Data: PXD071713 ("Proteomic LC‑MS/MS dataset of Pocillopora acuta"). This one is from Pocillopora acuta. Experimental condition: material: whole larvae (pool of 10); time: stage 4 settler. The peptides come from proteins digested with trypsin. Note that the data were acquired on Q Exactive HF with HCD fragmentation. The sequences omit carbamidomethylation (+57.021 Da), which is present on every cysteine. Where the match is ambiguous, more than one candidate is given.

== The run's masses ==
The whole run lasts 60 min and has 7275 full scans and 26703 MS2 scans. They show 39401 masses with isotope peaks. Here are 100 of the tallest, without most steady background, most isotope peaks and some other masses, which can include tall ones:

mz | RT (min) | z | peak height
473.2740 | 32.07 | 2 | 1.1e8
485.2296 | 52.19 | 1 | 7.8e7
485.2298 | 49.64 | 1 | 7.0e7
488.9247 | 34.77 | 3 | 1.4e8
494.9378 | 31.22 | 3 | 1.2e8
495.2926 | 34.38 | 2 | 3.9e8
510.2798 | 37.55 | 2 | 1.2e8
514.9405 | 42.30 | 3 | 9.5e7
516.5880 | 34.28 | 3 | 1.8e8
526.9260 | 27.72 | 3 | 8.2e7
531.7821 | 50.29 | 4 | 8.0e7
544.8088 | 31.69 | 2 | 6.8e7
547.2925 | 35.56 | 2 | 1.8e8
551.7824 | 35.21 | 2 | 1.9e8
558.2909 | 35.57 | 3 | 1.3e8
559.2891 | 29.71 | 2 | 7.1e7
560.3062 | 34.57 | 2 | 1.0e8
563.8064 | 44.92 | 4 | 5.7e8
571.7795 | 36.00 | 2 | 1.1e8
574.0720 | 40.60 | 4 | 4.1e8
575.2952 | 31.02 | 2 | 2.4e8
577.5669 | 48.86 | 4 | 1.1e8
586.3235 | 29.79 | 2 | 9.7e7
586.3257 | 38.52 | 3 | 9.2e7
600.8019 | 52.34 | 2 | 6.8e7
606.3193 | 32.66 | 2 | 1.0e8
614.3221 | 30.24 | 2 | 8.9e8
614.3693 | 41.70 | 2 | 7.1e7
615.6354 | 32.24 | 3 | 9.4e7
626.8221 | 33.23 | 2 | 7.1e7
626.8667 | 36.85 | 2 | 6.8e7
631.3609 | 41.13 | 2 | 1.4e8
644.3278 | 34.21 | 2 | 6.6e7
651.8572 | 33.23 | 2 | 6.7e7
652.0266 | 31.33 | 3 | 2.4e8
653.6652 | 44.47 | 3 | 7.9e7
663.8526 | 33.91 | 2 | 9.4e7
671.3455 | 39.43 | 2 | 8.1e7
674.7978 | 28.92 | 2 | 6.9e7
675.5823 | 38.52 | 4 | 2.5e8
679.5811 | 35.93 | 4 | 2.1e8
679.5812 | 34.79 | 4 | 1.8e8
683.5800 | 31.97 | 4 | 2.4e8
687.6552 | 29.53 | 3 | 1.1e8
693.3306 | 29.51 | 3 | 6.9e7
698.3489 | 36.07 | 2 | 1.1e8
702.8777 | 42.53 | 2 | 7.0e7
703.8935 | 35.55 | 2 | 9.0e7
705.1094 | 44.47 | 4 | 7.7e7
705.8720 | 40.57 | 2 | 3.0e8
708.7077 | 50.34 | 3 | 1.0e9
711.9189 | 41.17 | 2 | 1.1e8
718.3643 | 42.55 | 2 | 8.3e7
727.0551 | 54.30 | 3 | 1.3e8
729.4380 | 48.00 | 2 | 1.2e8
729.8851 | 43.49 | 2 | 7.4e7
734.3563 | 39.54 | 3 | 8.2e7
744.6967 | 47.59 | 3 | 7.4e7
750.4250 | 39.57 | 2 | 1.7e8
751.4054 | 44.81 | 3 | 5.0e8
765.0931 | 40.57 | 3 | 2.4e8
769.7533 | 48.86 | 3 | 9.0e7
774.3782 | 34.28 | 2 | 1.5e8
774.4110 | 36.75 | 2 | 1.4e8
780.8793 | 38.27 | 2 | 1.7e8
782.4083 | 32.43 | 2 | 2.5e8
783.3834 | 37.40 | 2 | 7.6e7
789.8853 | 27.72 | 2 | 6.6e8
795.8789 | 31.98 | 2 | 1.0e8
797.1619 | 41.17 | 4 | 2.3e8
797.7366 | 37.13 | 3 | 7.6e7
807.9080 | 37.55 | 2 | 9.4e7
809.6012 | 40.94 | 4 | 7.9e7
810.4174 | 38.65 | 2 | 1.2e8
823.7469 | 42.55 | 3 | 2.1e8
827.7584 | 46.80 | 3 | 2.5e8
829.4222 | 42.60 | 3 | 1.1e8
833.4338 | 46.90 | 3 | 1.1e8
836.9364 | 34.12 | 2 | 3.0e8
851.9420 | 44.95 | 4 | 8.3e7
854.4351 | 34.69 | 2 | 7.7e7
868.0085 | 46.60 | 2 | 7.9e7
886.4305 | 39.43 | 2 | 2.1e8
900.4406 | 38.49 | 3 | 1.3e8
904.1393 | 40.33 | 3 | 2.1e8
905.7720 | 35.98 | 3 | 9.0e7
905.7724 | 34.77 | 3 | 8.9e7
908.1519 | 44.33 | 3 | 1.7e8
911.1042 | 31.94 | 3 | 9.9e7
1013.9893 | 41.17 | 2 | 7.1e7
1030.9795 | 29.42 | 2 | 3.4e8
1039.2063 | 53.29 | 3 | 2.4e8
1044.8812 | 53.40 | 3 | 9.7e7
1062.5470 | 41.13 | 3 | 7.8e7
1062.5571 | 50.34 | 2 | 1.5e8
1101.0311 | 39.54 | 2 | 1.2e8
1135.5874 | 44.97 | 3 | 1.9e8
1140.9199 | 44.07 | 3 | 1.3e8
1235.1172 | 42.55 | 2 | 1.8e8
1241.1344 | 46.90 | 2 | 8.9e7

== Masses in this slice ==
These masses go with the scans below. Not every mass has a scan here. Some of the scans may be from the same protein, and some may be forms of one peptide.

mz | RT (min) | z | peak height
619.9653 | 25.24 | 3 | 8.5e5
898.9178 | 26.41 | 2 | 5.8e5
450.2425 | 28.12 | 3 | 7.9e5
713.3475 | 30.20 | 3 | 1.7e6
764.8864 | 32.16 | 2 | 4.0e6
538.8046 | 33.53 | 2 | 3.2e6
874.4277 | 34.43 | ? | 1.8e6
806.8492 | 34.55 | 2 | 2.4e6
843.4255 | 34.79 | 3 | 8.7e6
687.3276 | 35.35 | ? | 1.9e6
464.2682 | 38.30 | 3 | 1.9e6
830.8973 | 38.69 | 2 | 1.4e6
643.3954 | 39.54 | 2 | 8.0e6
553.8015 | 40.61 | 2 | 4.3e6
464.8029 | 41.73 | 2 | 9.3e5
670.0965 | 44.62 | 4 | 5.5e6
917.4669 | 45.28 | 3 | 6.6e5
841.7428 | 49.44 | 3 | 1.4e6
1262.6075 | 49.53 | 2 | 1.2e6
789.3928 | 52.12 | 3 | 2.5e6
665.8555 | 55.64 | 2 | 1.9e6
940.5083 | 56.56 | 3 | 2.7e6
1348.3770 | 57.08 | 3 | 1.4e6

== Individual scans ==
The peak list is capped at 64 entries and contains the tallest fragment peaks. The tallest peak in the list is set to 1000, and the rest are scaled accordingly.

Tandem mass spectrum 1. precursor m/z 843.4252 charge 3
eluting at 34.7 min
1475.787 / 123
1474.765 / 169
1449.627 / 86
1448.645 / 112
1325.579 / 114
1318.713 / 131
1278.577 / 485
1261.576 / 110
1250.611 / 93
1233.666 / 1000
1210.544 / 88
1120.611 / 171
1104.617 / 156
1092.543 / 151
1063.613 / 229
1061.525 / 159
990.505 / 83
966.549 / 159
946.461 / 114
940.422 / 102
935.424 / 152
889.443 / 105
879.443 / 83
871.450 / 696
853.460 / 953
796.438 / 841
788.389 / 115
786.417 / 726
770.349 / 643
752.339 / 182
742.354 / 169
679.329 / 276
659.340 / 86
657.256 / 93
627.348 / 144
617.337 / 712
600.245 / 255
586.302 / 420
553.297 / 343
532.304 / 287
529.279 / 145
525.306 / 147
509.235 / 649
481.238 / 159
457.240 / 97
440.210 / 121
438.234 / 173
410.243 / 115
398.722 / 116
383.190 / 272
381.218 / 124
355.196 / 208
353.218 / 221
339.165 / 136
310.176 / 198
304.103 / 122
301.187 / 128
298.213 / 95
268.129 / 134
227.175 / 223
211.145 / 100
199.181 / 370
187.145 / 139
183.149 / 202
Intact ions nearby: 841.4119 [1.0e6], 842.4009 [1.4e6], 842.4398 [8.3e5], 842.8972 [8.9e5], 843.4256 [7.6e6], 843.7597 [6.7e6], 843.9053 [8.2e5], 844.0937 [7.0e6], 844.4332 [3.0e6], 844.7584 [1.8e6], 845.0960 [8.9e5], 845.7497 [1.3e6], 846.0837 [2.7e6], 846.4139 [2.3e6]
Matches:
* LLAAGVHLGASNVDFQM(ox)ESYVYK, 90%
Source protein: Small ribosomal subunit protein uS2 (pdam_00005398, A0A3M6U3T6, Pocillopora damicornis)
Ion assignments: {"a2": 199.181, "b2": 227.175, "y2": 310.176, "b12": 1104.617, "y7": 935.424, "b14": 1318.713, "y6": 788.389, "y10": 1325.579, "y10-64": 1261.576, "b3": 298.213, "y9": 1210.544, "y5": 659.340}

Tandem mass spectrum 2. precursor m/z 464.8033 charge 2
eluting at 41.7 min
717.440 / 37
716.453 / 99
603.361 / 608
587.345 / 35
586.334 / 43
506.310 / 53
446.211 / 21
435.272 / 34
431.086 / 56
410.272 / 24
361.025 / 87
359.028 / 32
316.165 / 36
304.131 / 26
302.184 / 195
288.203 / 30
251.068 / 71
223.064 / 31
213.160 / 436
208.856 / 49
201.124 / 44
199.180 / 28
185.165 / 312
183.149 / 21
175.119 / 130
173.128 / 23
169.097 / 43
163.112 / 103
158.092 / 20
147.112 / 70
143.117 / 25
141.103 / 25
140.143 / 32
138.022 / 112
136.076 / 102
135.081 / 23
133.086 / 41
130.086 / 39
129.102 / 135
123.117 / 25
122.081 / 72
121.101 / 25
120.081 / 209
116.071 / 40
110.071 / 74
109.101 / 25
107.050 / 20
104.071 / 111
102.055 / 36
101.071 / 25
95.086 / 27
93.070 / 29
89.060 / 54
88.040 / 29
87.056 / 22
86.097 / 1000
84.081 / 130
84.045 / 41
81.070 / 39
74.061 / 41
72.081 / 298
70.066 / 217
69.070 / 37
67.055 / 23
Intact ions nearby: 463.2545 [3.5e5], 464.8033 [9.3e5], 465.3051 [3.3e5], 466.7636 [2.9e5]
Matches:
* VLIPAFLR, 99%
Source protein: N-terminal kinase-like protein (pdam_00015196, A0A3M6U4I3, Pocillopora damicornis)
Ion assignments: {"L/I immonium": 86.097, "y5": 603.361, "b2": 213.160, "a2": 185.165, "V immonium": 72.081, "P immonium": 70.066, "F immonium": 120.081, "y5^2": 302.184, "y1": 175.119, "y4": 506.310, "y5-17": 586.334, "internal-PA": 169.097, "internal-PAF": 316.165, "y3": 435.272, "y2": 288.203, "internal-PA-28": 141.103, "y1-17": 158.092}

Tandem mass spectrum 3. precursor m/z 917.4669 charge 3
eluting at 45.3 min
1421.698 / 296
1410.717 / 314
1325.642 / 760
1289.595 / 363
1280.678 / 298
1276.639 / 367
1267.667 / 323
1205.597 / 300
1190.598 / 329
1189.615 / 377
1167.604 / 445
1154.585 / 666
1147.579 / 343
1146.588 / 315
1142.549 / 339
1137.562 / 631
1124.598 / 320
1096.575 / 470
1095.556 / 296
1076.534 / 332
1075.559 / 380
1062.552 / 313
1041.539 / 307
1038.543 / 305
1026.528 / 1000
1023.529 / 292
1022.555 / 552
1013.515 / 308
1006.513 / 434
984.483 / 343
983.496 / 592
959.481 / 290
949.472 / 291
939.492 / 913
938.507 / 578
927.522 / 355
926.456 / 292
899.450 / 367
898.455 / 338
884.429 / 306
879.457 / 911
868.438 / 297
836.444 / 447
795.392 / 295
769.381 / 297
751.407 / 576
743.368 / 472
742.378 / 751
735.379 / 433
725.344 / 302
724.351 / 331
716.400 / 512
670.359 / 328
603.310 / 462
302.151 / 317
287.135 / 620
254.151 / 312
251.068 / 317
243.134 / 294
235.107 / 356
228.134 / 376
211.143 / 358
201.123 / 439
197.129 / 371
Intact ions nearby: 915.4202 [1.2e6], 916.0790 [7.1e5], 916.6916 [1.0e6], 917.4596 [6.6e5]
Matches:
* VKNNTANPVWEETLQFYLDQNVK, 90%
Source protein: phospholipase A2 (pdam_00013323, A0A3M6UPM2, Pocillopora damicornis)
Ion assignments: {"y8": 1026.528, "y7": 879.457, "b7": 742.378, "y9": 1154.585, "y9-17": 1137.562, "internal-NTA": 287.135, "b9": 938.507, "y6": 716.400, "y5": 603.310, "b2-17": 211.143, "y10": 1267.667}

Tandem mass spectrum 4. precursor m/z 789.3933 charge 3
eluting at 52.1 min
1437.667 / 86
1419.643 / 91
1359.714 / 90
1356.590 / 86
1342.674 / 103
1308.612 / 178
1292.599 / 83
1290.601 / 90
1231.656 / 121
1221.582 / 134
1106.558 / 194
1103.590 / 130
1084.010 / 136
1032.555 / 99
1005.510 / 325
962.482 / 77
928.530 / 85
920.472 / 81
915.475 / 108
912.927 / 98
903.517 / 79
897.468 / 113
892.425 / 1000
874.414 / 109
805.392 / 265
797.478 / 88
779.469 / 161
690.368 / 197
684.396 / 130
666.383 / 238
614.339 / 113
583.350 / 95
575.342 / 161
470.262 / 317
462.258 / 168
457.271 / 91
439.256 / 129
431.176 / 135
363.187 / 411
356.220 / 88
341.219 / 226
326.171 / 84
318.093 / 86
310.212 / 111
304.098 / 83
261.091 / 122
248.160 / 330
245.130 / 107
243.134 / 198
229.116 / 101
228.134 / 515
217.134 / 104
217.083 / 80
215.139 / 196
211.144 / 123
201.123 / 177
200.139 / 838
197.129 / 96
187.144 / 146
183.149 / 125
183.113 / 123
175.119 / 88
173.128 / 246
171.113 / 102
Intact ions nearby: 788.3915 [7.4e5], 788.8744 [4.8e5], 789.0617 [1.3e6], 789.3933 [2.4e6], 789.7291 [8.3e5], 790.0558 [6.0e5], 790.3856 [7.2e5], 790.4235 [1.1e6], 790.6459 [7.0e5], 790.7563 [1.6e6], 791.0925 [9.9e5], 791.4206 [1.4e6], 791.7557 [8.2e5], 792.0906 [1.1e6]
Matches:
* NILEITLMESDTLSDDLVDTK with an M+1 precursor, 99%
Source protein: phospholipase A2 (pdam_00013323, A0A3M6UPM2, Pocillopora damicornis)
Ion assignments: {"y8": 892.425, "a2": 200.139, "b2": 228.134, "y3": 363.187, "y2": 248.160, "y9": 1005.510, "b4": 470.262, "y7": 805.392, "internal-LS-28": 173.128, "b6-18": 666.383, "b3": 341.219, "internal-LE": 243.134, "y6": 690.368, "internal-IT": 215.139, "y10": 1106.558, "y12": 1308.612, "internal-LS": 201.123, "y4": 462.258, "b7-18": 779.469, "y5": 575.342, "internal-IT-28": 187.144, "internal-LSDD": 431.176, "y11": 1221.582, "b6": 684.396, "internal-LS-18": 183.113, "internal-ME": 261.091, "y8-18": 874.414, "b12-18": 1342.674, "internal-IT-18": 197.129, "b5": 583.350, "y13-18": 1419.643, "y12-18": 1290.601, "b7": 797.478, "internal-ILE": 356.220, "y13": 1437.667, "internal-SDD": 318.093, "b8": 928.530, "internal-ES": 217.083}

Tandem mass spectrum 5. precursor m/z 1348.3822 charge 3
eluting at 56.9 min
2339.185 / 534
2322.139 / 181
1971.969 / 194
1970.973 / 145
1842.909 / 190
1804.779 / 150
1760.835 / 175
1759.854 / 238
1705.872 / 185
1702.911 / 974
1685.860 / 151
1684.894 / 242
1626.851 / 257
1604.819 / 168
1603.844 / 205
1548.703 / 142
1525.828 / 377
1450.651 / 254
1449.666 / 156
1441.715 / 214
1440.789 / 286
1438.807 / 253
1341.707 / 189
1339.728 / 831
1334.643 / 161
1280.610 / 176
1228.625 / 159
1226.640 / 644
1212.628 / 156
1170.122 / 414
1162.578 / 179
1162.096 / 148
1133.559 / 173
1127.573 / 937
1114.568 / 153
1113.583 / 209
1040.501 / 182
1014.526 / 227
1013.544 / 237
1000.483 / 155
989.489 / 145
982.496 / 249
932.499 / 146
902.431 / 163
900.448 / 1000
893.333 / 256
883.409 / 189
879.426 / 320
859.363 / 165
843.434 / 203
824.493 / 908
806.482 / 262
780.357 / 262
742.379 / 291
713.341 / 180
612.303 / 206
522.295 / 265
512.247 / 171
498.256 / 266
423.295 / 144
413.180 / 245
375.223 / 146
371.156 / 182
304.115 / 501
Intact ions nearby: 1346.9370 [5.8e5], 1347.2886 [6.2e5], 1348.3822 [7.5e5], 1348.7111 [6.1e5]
Matches: no peptide assigned

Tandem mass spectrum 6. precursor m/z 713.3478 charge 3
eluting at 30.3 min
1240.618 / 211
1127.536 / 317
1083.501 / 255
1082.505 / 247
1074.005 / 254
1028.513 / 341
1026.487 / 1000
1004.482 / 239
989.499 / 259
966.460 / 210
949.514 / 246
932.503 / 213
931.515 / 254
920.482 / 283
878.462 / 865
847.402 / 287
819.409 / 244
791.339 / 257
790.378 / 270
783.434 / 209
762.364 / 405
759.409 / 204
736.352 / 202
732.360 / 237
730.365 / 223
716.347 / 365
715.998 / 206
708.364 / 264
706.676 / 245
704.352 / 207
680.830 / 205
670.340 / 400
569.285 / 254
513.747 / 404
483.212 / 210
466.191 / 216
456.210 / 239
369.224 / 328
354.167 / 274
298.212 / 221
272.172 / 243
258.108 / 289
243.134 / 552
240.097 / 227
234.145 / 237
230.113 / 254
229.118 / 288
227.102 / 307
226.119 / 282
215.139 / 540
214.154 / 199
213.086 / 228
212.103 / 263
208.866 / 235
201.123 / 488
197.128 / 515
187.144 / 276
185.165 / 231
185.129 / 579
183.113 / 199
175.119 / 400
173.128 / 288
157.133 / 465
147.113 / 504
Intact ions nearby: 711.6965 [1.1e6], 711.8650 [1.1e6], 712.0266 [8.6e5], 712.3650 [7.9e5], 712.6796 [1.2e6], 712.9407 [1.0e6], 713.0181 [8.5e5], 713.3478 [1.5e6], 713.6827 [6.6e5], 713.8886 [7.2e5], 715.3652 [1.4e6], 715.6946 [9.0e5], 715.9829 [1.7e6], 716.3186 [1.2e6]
Matches:
* QELEIVM(ox)DNQHISFTTSK with an M+2 precursor, 90%
Source protein: Mago nashi (pdam_00003904, A0A3M6U661, Pocillopora damicornis)
Ion assignments: {"y1": 147.113, "y13^2": 762.364, "y6": 670.340, "b2": 258.108, "y8": 920.482, "b3-17": 354.167, "a2": 230.113, "precursor-18^3": 706.676, "y17^2": 1004.482, "y2": 234.145, "b2-18": 240.097, "y13-64^2": 730.365, "b4-17": 483.212}

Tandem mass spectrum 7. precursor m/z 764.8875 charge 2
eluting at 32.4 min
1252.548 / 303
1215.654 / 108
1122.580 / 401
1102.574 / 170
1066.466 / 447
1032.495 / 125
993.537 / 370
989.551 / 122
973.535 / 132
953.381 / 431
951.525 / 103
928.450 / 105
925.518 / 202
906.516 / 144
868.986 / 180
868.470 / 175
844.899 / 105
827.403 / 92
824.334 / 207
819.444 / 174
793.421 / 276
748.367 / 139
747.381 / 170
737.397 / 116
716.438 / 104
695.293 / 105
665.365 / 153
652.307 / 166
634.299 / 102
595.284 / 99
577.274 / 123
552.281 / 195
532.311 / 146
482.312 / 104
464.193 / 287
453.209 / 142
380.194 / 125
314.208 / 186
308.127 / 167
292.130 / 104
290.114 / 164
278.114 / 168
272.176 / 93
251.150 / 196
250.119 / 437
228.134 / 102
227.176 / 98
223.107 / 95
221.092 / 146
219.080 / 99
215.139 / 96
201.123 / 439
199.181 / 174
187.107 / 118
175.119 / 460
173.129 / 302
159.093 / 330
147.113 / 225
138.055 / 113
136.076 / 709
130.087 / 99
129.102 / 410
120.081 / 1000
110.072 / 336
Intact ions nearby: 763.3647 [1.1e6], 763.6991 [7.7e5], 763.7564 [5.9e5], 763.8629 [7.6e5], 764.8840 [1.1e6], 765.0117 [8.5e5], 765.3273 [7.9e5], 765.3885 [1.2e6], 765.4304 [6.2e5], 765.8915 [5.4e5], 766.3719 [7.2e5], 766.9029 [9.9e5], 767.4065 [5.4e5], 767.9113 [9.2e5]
Matches:
* YGSVESIQIVYDR, 99%
Source protein: RRM domain-containing protein (pdam_00004457, A0A3M6URV6, Pocillopora damicornis)
Ion assignments: {"Y immonium": 136.076, "y1": 175.119, "y9": 1122.580, "y8": 993.537, "y6": 793.421, "y4": 552.281, "b3": 308.127, "b3-18": 290.114, "y5": 665.365, "b2": 221.092, "y7": 906.516, "y3": 453.209}

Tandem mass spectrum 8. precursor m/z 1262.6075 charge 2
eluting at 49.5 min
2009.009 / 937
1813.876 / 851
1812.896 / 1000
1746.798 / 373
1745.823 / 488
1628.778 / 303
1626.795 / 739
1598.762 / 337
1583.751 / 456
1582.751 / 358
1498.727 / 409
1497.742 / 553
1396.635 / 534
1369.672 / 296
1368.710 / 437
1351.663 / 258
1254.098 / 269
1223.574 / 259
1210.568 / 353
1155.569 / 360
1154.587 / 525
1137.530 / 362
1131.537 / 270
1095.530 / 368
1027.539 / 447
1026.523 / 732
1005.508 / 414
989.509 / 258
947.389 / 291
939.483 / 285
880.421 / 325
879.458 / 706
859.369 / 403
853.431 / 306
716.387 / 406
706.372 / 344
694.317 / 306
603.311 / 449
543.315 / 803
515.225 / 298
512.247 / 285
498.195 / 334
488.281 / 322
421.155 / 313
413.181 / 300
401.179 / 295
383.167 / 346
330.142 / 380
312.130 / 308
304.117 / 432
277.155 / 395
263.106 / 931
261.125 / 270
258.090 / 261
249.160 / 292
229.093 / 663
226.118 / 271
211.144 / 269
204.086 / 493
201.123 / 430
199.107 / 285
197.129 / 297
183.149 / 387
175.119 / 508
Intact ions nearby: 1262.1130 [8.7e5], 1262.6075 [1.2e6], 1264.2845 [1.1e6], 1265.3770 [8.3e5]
Matches:
* NNTANPVWEETLQFYLDQNVK with an M+1 precursor, 98%
Source protein: phospholipase A2 (pdam_00013323, A0A3M6UPM2, Pocillopora damicornis)
Ion assignments: {"y14": 1812.896, "y16": 2009.009, "y13": 1626.795, "y8": 1026.523, "y7": 879.458, "b2": 229.093, "y12": 1497.742, "y9": 1154.587, "y5": 603.311, "y11": 1368.710, "y6": 716.387, "b3": 330.142, "b4-18": 383.167, "b5-17": 498.195, "y4": 488.281, "b3-18": 312.130, "b7-17": 694.317, "b5": 515.225, "b4": 401.179, "y11-17": 1351.663}

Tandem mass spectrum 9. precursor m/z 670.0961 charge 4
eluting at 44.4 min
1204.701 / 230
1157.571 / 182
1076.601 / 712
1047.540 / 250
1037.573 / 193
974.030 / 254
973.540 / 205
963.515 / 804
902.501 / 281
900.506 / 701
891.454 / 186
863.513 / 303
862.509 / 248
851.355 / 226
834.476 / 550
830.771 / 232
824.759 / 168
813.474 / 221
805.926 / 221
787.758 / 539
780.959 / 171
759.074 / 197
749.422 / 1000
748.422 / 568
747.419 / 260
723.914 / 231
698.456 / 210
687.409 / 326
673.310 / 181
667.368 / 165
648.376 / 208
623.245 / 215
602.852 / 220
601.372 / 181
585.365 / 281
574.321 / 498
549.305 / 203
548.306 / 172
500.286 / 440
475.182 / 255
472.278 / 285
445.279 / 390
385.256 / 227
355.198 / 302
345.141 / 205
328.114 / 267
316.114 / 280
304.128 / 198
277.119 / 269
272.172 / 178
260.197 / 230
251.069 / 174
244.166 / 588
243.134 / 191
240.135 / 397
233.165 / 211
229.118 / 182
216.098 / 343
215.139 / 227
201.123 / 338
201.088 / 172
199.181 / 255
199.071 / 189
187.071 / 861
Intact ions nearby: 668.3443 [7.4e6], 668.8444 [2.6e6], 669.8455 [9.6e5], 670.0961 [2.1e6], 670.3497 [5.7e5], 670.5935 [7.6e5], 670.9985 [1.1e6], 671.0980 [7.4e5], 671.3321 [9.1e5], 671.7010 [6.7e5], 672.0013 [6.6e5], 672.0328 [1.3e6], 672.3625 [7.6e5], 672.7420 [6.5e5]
Matches:
* DAESAEKEQELLEKLEFLEGQLK with an M+1 precursor, 98%
Source protein: Tropomyosin (pdam_00010154, A0A3M6UNW3, Pocillopora damicornis)
Ion assignments: {"b2": 187.071, "y8": 963.515, "y9": 1076.601, "y15-17^2": 900.506, "y7": 834.476, "y20^3": 787.758, "y5": 574.321, "y4": 445.279, "y6": 687.409, "b3": 316.114, "y21^3": 830.771, "y12^2": 723.914, "y10": 1204.701, "y2": 260.197, "y10^2": 602.852, "y16^2": 973.540, "y17^2": 1037.573, "y11^2": 667.368}

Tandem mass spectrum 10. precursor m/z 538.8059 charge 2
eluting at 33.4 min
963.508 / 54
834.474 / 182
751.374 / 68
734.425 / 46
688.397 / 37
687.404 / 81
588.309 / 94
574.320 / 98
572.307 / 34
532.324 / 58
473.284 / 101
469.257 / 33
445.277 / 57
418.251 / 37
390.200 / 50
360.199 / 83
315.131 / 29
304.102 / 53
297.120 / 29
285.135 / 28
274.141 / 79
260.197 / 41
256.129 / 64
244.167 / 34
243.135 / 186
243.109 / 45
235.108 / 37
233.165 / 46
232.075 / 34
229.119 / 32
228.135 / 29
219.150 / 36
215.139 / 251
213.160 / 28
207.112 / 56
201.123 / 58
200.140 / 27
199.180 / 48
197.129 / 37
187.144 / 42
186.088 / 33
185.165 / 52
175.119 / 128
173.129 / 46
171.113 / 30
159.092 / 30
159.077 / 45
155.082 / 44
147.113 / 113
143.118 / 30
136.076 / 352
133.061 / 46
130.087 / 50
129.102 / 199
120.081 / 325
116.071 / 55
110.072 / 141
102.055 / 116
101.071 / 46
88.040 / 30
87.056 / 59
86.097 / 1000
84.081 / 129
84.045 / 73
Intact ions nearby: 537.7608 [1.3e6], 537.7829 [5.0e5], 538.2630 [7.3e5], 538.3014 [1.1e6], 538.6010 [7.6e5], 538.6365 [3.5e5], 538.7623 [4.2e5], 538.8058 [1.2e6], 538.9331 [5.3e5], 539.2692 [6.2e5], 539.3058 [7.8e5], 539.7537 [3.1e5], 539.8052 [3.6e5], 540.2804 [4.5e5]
Matches:
* LEFLEGQLK, 90%
Source protein: Tropomyosin (pdam_00010154, A0A3M6UNW3, Pocillopora damicornis)
Ion assignments: {"L/I immonium": 86.097, "F immonium": 120.081, "a2": 215.139, "y1-18": 129.102, "b2": 243.135, "y7": 834.474, "K-17 immonium": 84.081, "E immonium": 102.055, "y1": 147.113, "y5": 574.320, "y6": 687.404, "E-18 immonium": 84.045, "y4": 445.277, "y8": 963.508, "b3": 390.200, "y1-17": 130.087, "Q immonium": 101.071, "y2": 260.197, "internal-GQ": 186.088, "internal-EGQ": 315.131, "internal-EGQ-18": 297.120}

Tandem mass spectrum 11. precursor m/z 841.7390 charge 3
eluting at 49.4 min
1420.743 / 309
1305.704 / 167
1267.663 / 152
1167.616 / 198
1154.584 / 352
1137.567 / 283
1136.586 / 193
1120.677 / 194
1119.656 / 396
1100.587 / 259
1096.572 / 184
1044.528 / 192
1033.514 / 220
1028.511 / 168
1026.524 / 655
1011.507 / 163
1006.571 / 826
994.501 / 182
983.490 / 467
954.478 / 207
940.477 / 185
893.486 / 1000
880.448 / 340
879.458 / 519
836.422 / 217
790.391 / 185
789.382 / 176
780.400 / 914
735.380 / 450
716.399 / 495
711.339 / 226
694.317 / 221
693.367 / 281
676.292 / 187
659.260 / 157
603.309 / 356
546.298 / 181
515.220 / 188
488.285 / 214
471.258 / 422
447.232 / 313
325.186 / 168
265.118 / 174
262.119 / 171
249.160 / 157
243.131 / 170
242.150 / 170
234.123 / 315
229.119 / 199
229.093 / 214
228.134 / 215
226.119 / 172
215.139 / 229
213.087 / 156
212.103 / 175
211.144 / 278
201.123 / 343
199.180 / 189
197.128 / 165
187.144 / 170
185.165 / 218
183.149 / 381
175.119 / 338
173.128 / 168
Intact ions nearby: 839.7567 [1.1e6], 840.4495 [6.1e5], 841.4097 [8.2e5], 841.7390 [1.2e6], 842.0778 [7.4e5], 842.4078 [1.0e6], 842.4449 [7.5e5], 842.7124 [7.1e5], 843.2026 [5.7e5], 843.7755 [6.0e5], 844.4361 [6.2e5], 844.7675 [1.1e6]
Relative to scan 3, the neutral mass is about 227.18 Da lighter. Recurring here: that scan's y5, y6, y7, y8, y9 and y10. Moved by the same mass: that scan's b9 to 711.339 (b7 here).
Matches:
* NNTANPVWEETLQFYLDQNVK, 90%
Source protein: phospholipase A2 (pdam_00013323, A0A3M6UPM2, Pocillopora damicornis)
Ion assignments: {"y8": 1026.524, "y7": 879.458, "y6": 716.399, "y4-17": 471.258, "y5": 603.309, "y9": 1154.584, "y9-17": 1137.567, "b7": 711.339, "b7-17": 694.317, "b2": 229.093, "y4": 488.285, "b5": 515.220, "y10": 1267.663}

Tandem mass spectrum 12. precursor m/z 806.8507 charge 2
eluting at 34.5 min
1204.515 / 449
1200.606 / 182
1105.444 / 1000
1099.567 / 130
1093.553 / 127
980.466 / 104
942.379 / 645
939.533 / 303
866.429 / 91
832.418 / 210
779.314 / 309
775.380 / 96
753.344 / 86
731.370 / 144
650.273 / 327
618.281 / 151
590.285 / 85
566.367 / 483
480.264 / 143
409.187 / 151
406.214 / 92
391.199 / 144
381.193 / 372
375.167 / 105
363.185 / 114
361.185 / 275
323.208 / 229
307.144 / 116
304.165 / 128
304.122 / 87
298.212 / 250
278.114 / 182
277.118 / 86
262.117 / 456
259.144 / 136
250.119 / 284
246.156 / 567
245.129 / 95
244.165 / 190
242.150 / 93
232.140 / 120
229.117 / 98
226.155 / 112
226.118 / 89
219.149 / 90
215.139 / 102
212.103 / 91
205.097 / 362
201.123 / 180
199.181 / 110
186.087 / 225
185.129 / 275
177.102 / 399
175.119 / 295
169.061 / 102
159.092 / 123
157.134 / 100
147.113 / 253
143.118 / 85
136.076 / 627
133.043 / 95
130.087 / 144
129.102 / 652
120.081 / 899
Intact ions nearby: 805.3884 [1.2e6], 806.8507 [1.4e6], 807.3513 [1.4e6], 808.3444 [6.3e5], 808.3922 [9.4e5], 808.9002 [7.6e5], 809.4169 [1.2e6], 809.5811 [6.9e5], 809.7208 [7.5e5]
Matches:
* GFGFVYYESSDDAR, 99%
Source protein: RRM domain-containing protein (pdam_00004457, A0A3M6URV6, Pocillopora damicornis)
Ion assignments: {"y9": 1105.444, "F immonium": 120.081, "y8": 942.379, "Y immonium": 136.076, "y2": 246.156, "b3": 262.117, "y10": 1204.515, "a2": 177.102, "a4": 381.193, "b2": 205.097, "y6": 650.273, "y7": 779.314, "y1": 175.119, "y3": 361.185, "b4": 409.187, "internal-GFV": 304.165}

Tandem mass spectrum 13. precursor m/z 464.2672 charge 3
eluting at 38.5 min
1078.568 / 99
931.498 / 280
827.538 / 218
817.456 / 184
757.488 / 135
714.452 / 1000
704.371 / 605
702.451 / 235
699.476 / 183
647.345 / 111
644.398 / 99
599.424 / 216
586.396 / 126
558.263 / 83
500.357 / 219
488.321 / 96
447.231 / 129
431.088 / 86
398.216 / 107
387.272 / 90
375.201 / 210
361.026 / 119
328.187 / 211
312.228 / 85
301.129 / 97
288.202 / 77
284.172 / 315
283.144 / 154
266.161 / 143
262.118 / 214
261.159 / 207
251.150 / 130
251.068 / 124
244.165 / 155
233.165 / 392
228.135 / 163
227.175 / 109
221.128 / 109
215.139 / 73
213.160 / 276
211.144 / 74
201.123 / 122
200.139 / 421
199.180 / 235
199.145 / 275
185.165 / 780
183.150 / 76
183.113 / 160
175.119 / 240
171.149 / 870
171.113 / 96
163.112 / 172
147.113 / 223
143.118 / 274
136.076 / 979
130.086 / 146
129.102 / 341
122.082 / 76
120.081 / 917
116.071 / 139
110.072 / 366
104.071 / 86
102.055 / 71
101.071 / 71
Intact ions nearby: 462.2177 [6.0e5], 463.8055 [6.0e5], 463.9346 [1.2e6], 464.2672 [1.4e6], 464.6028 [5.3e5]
Matches:
* VVLFNIGSIYHK with an M+1 precursor, 99%
Source protein: Glycogen [starch] synthase (pdam_00011808, A0A3M6TAL4, Pocillopora damicornis)
Ion assignments: {"Y immonium": 136.076, "F immonium": 120.081, "a2": 171.149, "y6": 704.371, "H immonium": 110.072, "y1-18": 129.102, "y2": 284.172, "y8": 931.498, "b2": 199.145, "y1": 147.113, "internal-LFN": 375.201, "y7": 817.456, "y1-17": 130.086, "y2-18": 266.161, "y3": 447.231, "y5": 647.345, "y9": 1078.568, "b3": 312.228}

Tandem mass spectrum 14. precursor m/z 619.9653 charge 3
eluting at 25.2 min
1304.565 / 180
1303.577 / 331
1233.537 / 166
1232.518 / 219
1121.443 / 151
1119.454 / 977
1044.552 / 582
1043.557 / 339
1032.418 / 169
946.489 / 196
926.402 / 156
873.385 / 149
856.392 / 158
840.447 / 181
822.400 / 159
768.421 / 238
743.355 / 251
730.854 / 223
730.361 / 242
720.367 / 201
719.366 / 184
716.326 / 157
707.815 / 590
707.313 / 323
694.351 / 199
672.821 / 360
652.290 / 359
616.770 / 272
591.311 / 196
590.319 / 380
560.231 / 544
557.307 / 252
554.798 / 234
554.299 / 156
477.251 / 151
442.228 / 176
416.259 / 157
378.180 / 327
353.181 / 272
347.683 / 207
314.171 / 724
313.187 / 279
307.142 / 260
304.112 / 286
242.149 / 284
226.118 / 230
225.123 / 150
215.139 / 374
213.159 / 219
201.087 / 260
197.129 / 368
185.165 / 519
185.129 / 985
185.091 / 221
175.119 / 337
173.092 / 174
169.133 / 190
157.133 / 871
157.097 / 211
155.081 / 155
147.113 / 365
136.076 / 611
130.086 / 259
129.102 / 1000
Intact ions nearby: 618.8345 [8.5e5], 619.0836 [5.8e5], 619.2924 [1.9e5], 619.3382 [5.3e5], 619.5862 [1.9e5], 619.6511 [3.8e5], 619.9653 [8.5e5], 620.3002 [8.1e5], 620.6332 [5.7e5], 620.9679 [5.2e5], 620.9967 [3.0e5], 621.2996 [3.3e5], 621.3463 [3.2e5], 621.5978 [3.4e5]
Matches:
* LAEIQAISCEHEVACK, 99%
Source protein: Tropomyosin (pdam_00010154, A0A3M6UNW3, Pocillopora damicornis)
Ion assignments: {"y1-18": 129.102, "b2": 185.129, "y9": 1119.454, "a2": 157.133, "b3": 314.171, "y12-17^2": 707.815, "y9^2": 560.231, "y1": 147.113, "y11^2": 652.290, "y11": 1303.577, "y3": 378.180, "y12-18^2": 707.313, "internal-IQ": 242.149, "internal-IQA": 313.187, "y10^2": 616.770, "internal-AE": 201.087, "y2": 307.142, "y1-17": 130.086, "y6": 743.355, "internal-AEIQ": 442.228, "internal-AE-28": 173.092, "y8": 1032.418, "b15^2": 856.392, "y12^2": 716.326, "y4": 477.251}

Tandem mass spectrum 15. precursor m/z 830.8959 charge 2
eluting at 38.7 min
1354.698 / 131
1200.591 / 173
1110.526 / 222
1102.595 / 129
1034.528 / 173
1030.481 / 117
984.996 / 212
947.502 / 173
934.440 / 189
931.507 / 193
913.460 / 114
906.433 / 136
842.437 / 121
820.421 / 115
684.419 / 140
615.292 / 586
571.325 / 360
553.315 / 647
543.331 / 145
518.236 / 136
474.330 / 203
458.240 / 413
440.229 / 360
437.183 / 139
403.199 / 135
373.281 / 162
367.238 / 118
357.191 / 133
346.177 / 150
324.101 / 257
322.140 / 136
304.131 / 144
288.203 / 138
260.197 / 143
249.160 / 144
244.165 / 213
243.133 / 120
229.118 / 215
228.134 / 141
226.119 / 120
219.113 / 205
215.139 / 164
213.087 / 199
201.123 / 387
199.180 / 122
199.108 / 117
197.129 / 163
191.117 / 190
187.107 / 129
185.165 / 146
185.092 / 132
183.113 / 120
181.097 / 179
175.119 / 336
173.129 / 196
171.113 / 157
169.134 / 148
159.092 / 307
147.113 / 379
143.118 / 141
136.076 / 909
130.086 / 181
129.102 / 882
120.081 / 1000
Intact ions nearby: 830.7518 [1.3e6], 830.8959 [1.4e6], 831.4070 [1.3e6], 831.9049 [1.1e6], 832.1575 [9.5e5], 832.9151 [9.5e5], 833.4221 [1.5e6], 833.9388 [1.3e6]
Matches: none found

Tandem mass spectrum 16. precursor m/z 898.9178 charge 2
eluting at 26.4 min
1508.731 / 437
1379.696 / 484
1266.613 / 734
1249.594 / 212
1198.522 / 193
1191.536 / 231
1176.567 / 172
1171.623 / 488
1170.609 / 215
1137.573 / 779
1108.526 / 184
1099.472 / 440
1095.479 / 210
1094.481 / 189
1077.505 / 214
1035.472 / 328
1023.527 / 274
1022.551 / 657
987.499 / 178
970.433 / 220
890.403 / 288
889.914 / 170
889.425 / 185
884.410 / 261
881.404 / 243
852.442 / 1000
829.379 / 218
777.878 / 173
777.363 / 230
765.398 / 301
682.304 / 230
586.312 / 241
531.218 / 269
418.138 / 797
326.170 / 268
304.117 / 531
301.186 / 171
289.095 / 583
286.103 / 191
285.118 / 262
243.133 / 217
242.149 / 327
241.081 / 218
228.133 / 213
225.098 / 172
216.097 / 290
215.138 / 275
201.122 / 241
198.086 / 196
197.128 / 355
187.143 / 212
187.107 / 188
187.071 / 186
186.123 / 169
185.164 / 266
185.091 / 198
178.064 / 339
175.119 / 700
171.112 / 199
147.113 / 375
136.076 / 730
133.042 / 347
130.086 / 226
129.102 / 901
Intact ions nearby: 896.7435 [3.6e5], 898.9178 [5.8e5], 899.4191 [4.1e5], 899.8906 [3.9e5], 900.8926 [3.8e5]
Matches:
* CQELEDGISSTSTTLR, 99%
Source protein: Tropomyosin (pdam_00010154, A0A3M6UNW3, Pocillopora damicornis)
Ion assignments: {"y8": 852.442, "b3": 418.138, "y11": 1137.573, "y12": 1266.613, "y1": 175.119, "y10": 1022.551, "b2": 289.095, "y13": 1379.696, "y14": 1508.731, "a1": 133.042, "y7": 765.398, "precursor-17^2": 890.403, "b4": 531.218, "y12-17": 1249.594, "precursor-18^2": 889.914}

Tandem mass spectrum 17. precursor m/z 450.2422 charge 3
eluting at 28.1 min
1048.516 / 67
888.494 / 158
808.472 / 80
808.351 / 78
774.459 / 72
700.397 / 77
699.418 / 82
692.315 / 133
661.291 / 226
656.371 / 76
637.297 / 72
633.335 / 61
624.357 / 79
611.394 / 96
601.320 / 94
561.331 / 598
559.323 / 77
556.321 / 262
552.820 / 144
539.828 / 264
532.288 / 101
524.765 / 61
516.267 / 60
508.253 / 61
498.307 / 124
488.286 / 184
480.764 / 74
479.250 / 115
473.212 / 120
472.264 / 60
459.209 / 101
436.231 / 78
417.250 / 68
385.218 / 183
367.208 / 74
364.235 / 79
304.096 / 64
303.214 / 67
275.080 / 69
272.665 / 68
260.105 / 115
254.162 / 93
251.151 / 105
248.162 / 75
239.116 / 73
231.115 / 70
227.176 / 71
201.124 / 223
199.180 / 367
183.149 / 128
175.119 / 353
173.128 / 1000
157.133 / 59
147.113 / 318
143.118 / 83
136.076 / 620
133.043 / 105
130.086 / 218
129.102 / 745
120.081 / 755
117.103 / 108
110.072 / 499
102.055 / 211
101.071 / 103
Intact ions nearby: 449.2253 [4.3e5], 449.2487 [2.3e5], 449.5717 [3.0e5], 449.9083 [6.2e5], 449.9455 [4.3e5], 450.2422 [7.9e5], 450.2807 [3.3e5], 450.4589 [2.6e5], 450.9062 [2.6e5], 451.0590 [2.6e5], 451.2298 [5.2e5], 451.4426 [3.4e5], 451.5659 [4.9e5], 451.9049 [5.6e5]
Matches:
* LAGVFASAKDNQK, 20%
* LISRDSALEDTK with an M+1 precursor, 10%
Source protein: CHAT domain-containing protein (pdam_00009466, A0A3M6TGA3, Pocillopora damicornis), if the peptide is right
Ion assignments (best match): {"F immonium": 120.081, "y1-18": 129.102, "y1": 147.113, "y1-17": 130.086, "b5": 488.286, "Q immonium": 101.071, "b6": 559.323, "b10^2": 480.764, "a2": 157.133}

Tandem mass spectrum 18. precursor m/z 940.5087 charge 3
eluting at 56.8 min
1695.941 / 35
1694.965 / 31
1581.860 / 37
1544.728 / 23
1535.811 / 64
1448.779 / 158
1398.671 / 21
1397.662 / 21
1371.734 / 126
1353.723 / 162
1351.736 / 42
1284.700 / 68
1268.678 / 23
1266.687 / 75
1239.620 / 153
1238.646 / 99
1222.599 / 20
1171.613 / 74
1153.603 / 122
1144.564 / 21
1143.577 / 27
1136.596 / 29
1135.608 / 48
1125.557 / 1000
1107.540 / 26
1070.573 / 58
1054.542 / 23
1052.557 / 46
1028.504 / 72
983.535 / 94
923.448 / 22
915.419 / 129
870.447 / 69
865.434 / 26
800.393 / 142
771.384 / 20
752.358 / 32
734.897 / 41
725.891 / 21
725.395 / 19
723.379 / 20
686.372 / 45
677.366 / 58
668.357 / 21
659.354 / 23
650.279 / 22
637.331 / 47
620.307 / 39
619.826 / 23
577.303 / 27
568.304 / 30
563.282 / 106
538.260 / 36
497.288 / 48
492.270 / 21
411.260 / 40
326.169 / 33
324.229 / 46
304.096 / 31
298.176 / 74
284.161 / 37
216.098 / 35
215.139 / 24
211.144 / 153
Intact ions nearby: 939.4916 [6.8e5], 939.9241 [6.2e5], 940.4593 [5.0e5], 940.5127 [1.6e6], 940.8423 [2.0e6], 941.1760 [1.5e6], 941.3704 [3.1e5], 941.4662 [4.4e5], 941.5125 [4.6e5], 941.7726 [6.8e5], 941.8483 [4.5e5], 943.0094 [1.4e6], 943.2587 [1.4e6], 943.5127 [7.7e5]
Matches:
* VIFHPEFLSTISPLLPIDYSEFVR, 99%
Source protein: Glycogen [starch] synthase (pdam_00011808, A0A3M6TAL4, Pocillopora damicornis)
Ion assignments: {"y9": 1125.557, "b12-18": 1353.723, "y12": 1448.779, "internal-PL": 211.144, "y6": 800.393, "y7": 915.419, "b12": 1371.734, "b10-18": 1153.603, "y9^2": 563.282, "y10": 1238.646, "b8": 983.535, "b11-18": 1266.687, "internal-ISP": 298.176, "b10": 1171.613, "y8": 1028.504, "b7": 870.447, "b11": 1284.700, "y13": 1535.811, "b12-18^2": 677.366, "b9": 1070.573, "b20^2": 1135.608, "b4": 497.288, "y5": 637.331, "b9-18": 1052.557, "internal-PLL": 324.229, "b12^2": 686.372, "y11": 1351.736, "b13^2": 734.897, "internal-ISPL": 411.260, "y5-17": 620.307, "b14": 1581.860, "internal-PID": 326.169, "b15": 1694.965, "b10-18^2": 577.303, "y9-18": 1107.540, "internal-TI": 215.139, "y10^2": 619.826, "b13-18^2": 725.891, "b8^2": 492.270, "b6": 723.379}

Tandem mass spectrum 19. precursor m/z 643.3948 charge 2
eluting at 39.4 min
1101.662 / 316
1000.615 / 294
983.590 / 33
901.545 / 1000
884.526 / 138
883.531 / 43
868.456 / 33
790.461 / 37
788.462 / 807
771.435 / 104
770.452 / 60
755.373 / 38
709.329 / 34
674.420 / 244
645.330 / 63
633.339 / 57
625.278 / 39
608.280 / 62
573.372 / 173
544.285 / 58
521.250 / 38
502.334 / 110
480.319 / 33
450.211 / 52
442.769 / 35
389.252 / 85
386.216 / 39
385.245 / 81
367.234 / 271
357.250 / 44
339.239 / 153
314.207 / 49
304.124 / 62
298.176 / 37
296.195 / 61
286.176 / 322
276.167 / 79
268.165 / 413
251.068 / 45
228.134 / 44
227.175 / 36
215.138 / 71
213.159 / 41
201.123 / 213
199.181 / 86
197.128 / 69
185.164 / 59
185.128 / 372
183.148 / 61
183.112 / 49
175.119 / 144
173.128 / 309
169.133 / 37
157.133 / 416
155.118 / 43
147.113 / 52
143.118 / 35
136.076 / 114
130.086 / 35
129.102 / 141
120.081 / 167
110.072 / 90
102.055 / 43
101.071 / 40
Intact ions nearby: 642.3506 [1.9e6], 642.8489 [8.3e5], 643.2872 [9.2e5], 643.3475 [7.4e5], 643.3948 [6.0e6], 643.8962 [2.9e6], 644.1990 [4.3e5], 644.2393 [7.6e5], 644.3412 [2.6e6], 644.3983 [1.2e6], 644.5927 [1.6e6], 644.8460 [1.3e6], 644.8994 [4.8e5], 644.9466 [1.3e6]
Matches:
* ALTVLNTALLTR, 99%
Source protein: THUMP domain-containing protein (pdam_00015961, A0A3M6THB3, Pocillopora damicornis)
Ion assignments: {"y8": 901.545, "y7": 788.462, "a2": 157.133, "b3-18": 268.165, "b2": 185.128, "b3": 286.176, "y10": 1101.662, "internal-TV-28": 173.128, "y9": 1000.615, "b4-18": 367.234, "y6": 674.420, "internal-TV": 201.123, "y5": 573.372, "y1": 175.119, "y8-17": 884.526, "y4": 502.334, "y7-17": 771.435, "internal-LL-28": 199.181, "y3": 389.252, "b4": 385.245, "y2": 276.167, "internal-LT": 215.138, "internal-LT-18": 197.128, "internal-LTV-18": 296.195, "y7-18": 770.452, "internal-VL-28": 185.164, "internal-TV-18": 183.112, "internal-LTV": 314.207, "internal-LN": 228.134, "a4": 357.250, "y8-18": 883.531, "internal-VL": 213.159, "internal-LL": 227.175, "b5-18": 480.319, "y9-17": 983.590}

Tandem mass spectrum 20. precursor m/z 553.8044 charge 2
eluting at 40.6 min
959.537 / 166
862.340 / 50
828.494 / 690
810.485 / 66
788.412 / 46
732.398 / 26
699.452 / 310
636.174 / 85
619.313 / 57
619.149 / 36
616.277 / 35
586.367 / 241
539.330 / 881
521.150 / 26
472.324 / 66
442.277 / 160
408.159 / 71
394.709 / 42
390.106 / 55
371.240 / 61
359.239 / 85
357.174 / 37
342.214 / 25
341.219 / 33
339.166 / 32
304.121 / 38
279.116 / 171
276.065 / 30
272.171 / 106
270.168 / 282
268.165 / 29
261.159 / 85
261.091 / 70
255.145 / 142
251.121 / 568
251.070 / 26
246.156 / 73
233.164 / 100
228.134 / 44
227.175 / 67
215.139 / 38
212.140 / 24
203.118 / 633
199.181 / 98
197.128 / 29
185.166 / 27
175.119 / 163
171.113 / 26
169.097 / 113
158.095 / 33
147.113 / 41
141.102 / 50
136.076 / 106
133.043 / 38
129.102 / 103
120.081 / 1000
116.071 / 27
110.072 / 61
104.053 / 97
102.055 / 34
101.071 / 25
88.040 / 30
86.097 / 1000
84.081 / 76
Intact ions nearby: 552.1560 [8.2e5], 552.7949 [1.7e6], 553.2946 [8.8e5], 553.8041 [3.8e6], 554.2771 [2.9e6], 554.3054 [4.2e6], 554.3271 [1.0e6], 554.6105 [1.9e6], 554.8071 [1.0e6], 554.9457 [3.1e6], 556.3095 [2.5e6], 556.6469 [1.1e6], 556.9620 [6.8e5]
Matches:
* FMELNLLAR, 99%
Source protein: Prefoldin subunit 3 (pdam_00007334, A0A3M6V1L1, Pocillopora damicornis)
Ion assignments: {"L/I immonium": 86.097, "F immonium": 120.081, "y7": 828.494, "a2": 251.121, "y6": 699.452, "y5": 586.367, "b2": 279.116, "y8": 959.537, "y1": 175.119, "M immonium": 104.053, "y3": 359.239, "y2": 246.156, "b3": 408.159, "internal-ME": 261.091, "y4": 472.324, "y7-18": 810.485, "internal-LN": 228.134, "internal-ELN": 357.174, "E immonium": 102.055, "y1-17": 158.095, "internal-LNL": 341.219, "internal-ELN-18": 339.166, "y3-17": 342.214}
Probable second peptide in the scan: LICDNMDFIPAVPR (3+, m/z 554.28): b2 227.175, y2 272.171, y3 371.240, y4 442.277, y5 539.330, b5 616.277, b7 862.340

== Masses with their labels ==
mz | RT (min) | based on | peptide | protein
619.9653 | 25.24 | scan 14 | LAEIQAISCEHEVACK | Tropomyosin (A0A3M6UNW3)
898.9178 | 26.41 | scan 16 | CQELEDGISSTSTTLR | Tropomyosin (A0A3M6UNW3)
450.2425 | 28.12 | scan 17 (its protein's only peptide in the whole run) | LAGVFASAKDNQK (only a guess) | CHAT domain-containing protein (A0A3M6TGA3), if the peptide is right (rests on one peptide)
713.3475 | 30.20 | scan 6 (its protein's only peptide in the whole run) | QELEIVM(ox)DNQHISFTTSK with an M+2 precursor | Mago nashi (A0A3M6U661) (rests on one peptide)
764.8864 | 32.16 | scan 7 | YGSVESIQIVYDR | RRM domain-containing protein (A0A3M6URV6)
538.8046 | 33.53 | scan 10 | LEFLEGQLK | Tropomyosin (A0A3M6UNW3)
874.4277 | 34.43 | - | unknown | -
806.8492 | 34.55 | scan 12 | GFGFVYYESSDDAR | RRM domain-containing protein (A0A3M6URV6)
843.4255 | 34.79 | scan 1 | LLAAGVHLGASNVDFQM(ox)ESYVYK | Small ribosomal subunit protein uS2 (A0A3M6U3T6)
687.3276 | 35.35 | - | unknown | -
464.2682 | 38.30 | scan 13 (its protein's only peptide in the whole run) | VVLFNIGSIYHK with an M+1 precursor | Glycogen [starch] synthase (A0A3M6TAL4) (rests on one peptide)
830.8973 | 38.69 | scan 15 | unknown | -
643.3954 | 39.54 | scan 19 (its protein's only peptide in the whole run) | ALTVLNTALLTR | THUMP domain-containing protein (A0A3M6THB3) (rests on one peptide)
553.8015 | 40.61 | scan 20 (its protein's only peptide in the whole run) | FMELNLLAR | Prefoldin subunit 3 (A0A3M6V1L1) (rests on one peptide)
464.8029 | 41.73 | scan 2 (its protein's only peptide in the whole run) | VLIPAFLR | N-terminal kinase-like protein (A0A3M6U4I3) (rests on one peptide)
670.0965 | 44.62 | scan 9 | DAESAEKEQELLEKLEFLEGQLK with an M+1 precursor | Tropomyosin (A0A3M6UNW3)
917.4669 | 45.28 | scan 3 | VKNNTANPVWEETLQFYLDQNVK | phospholipase A2 (A0A3M6UPM2)
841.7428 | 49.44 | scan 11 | NNTANPVWEETLQFYLDQNVK | phospholipase A2 (A0A3M6UPM2)
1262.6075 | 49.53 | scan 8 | NNTANPVWEETLQFYLDQNVK with an M+1 precursor | phospholipase A2 (A0A3M6UPM2)
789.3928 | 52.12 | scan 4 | NILEITLMESDTLSDDLVDTK with an M+1 precursor | phospholipase A2 (A0A3M6UPM2)
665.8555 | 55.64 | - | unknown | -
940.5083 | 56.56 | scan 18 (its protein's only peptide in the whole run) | VIFHPEFLSTISPLLPIDYSEFVR | Glycogen [starch] synthase (A0A3M6TAL4) (rests on one peptide)
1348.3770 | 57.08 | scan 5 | unknown | -

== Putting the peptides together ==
- Scans 3, 4, 8 and 11: 3 peptides of phospholipase A2 (pdam_00013323, A0A3M6UPM2, Pocillopora damicornis). These scans cover residues 42-85 of its 216 residues.
- Scans 7 and 12: 2 peptides of RRM domain-containing protein (pdam_00004457, A0A3M6URV6, Pocillopora damicornis). These scans cover residues 152-164 and 171-184 of its 271 residues.
- Scans 9, 10, 14 and 16: 4 peptides of Tropomyosin (pdam_00010154, A0A3M6UNW3, Pocillopora damicornis). These scans cover residues 76-91, 153-168 and 174-196 of its 296 residues.
- Scans 13 and 18: 2 peptides of Glycogen [starch] synthase (pdam_00011808, A0A3M6TAL4, Pocillopora damicornis). These scans cover residues 192-203 and 533-556 of its 727 residues.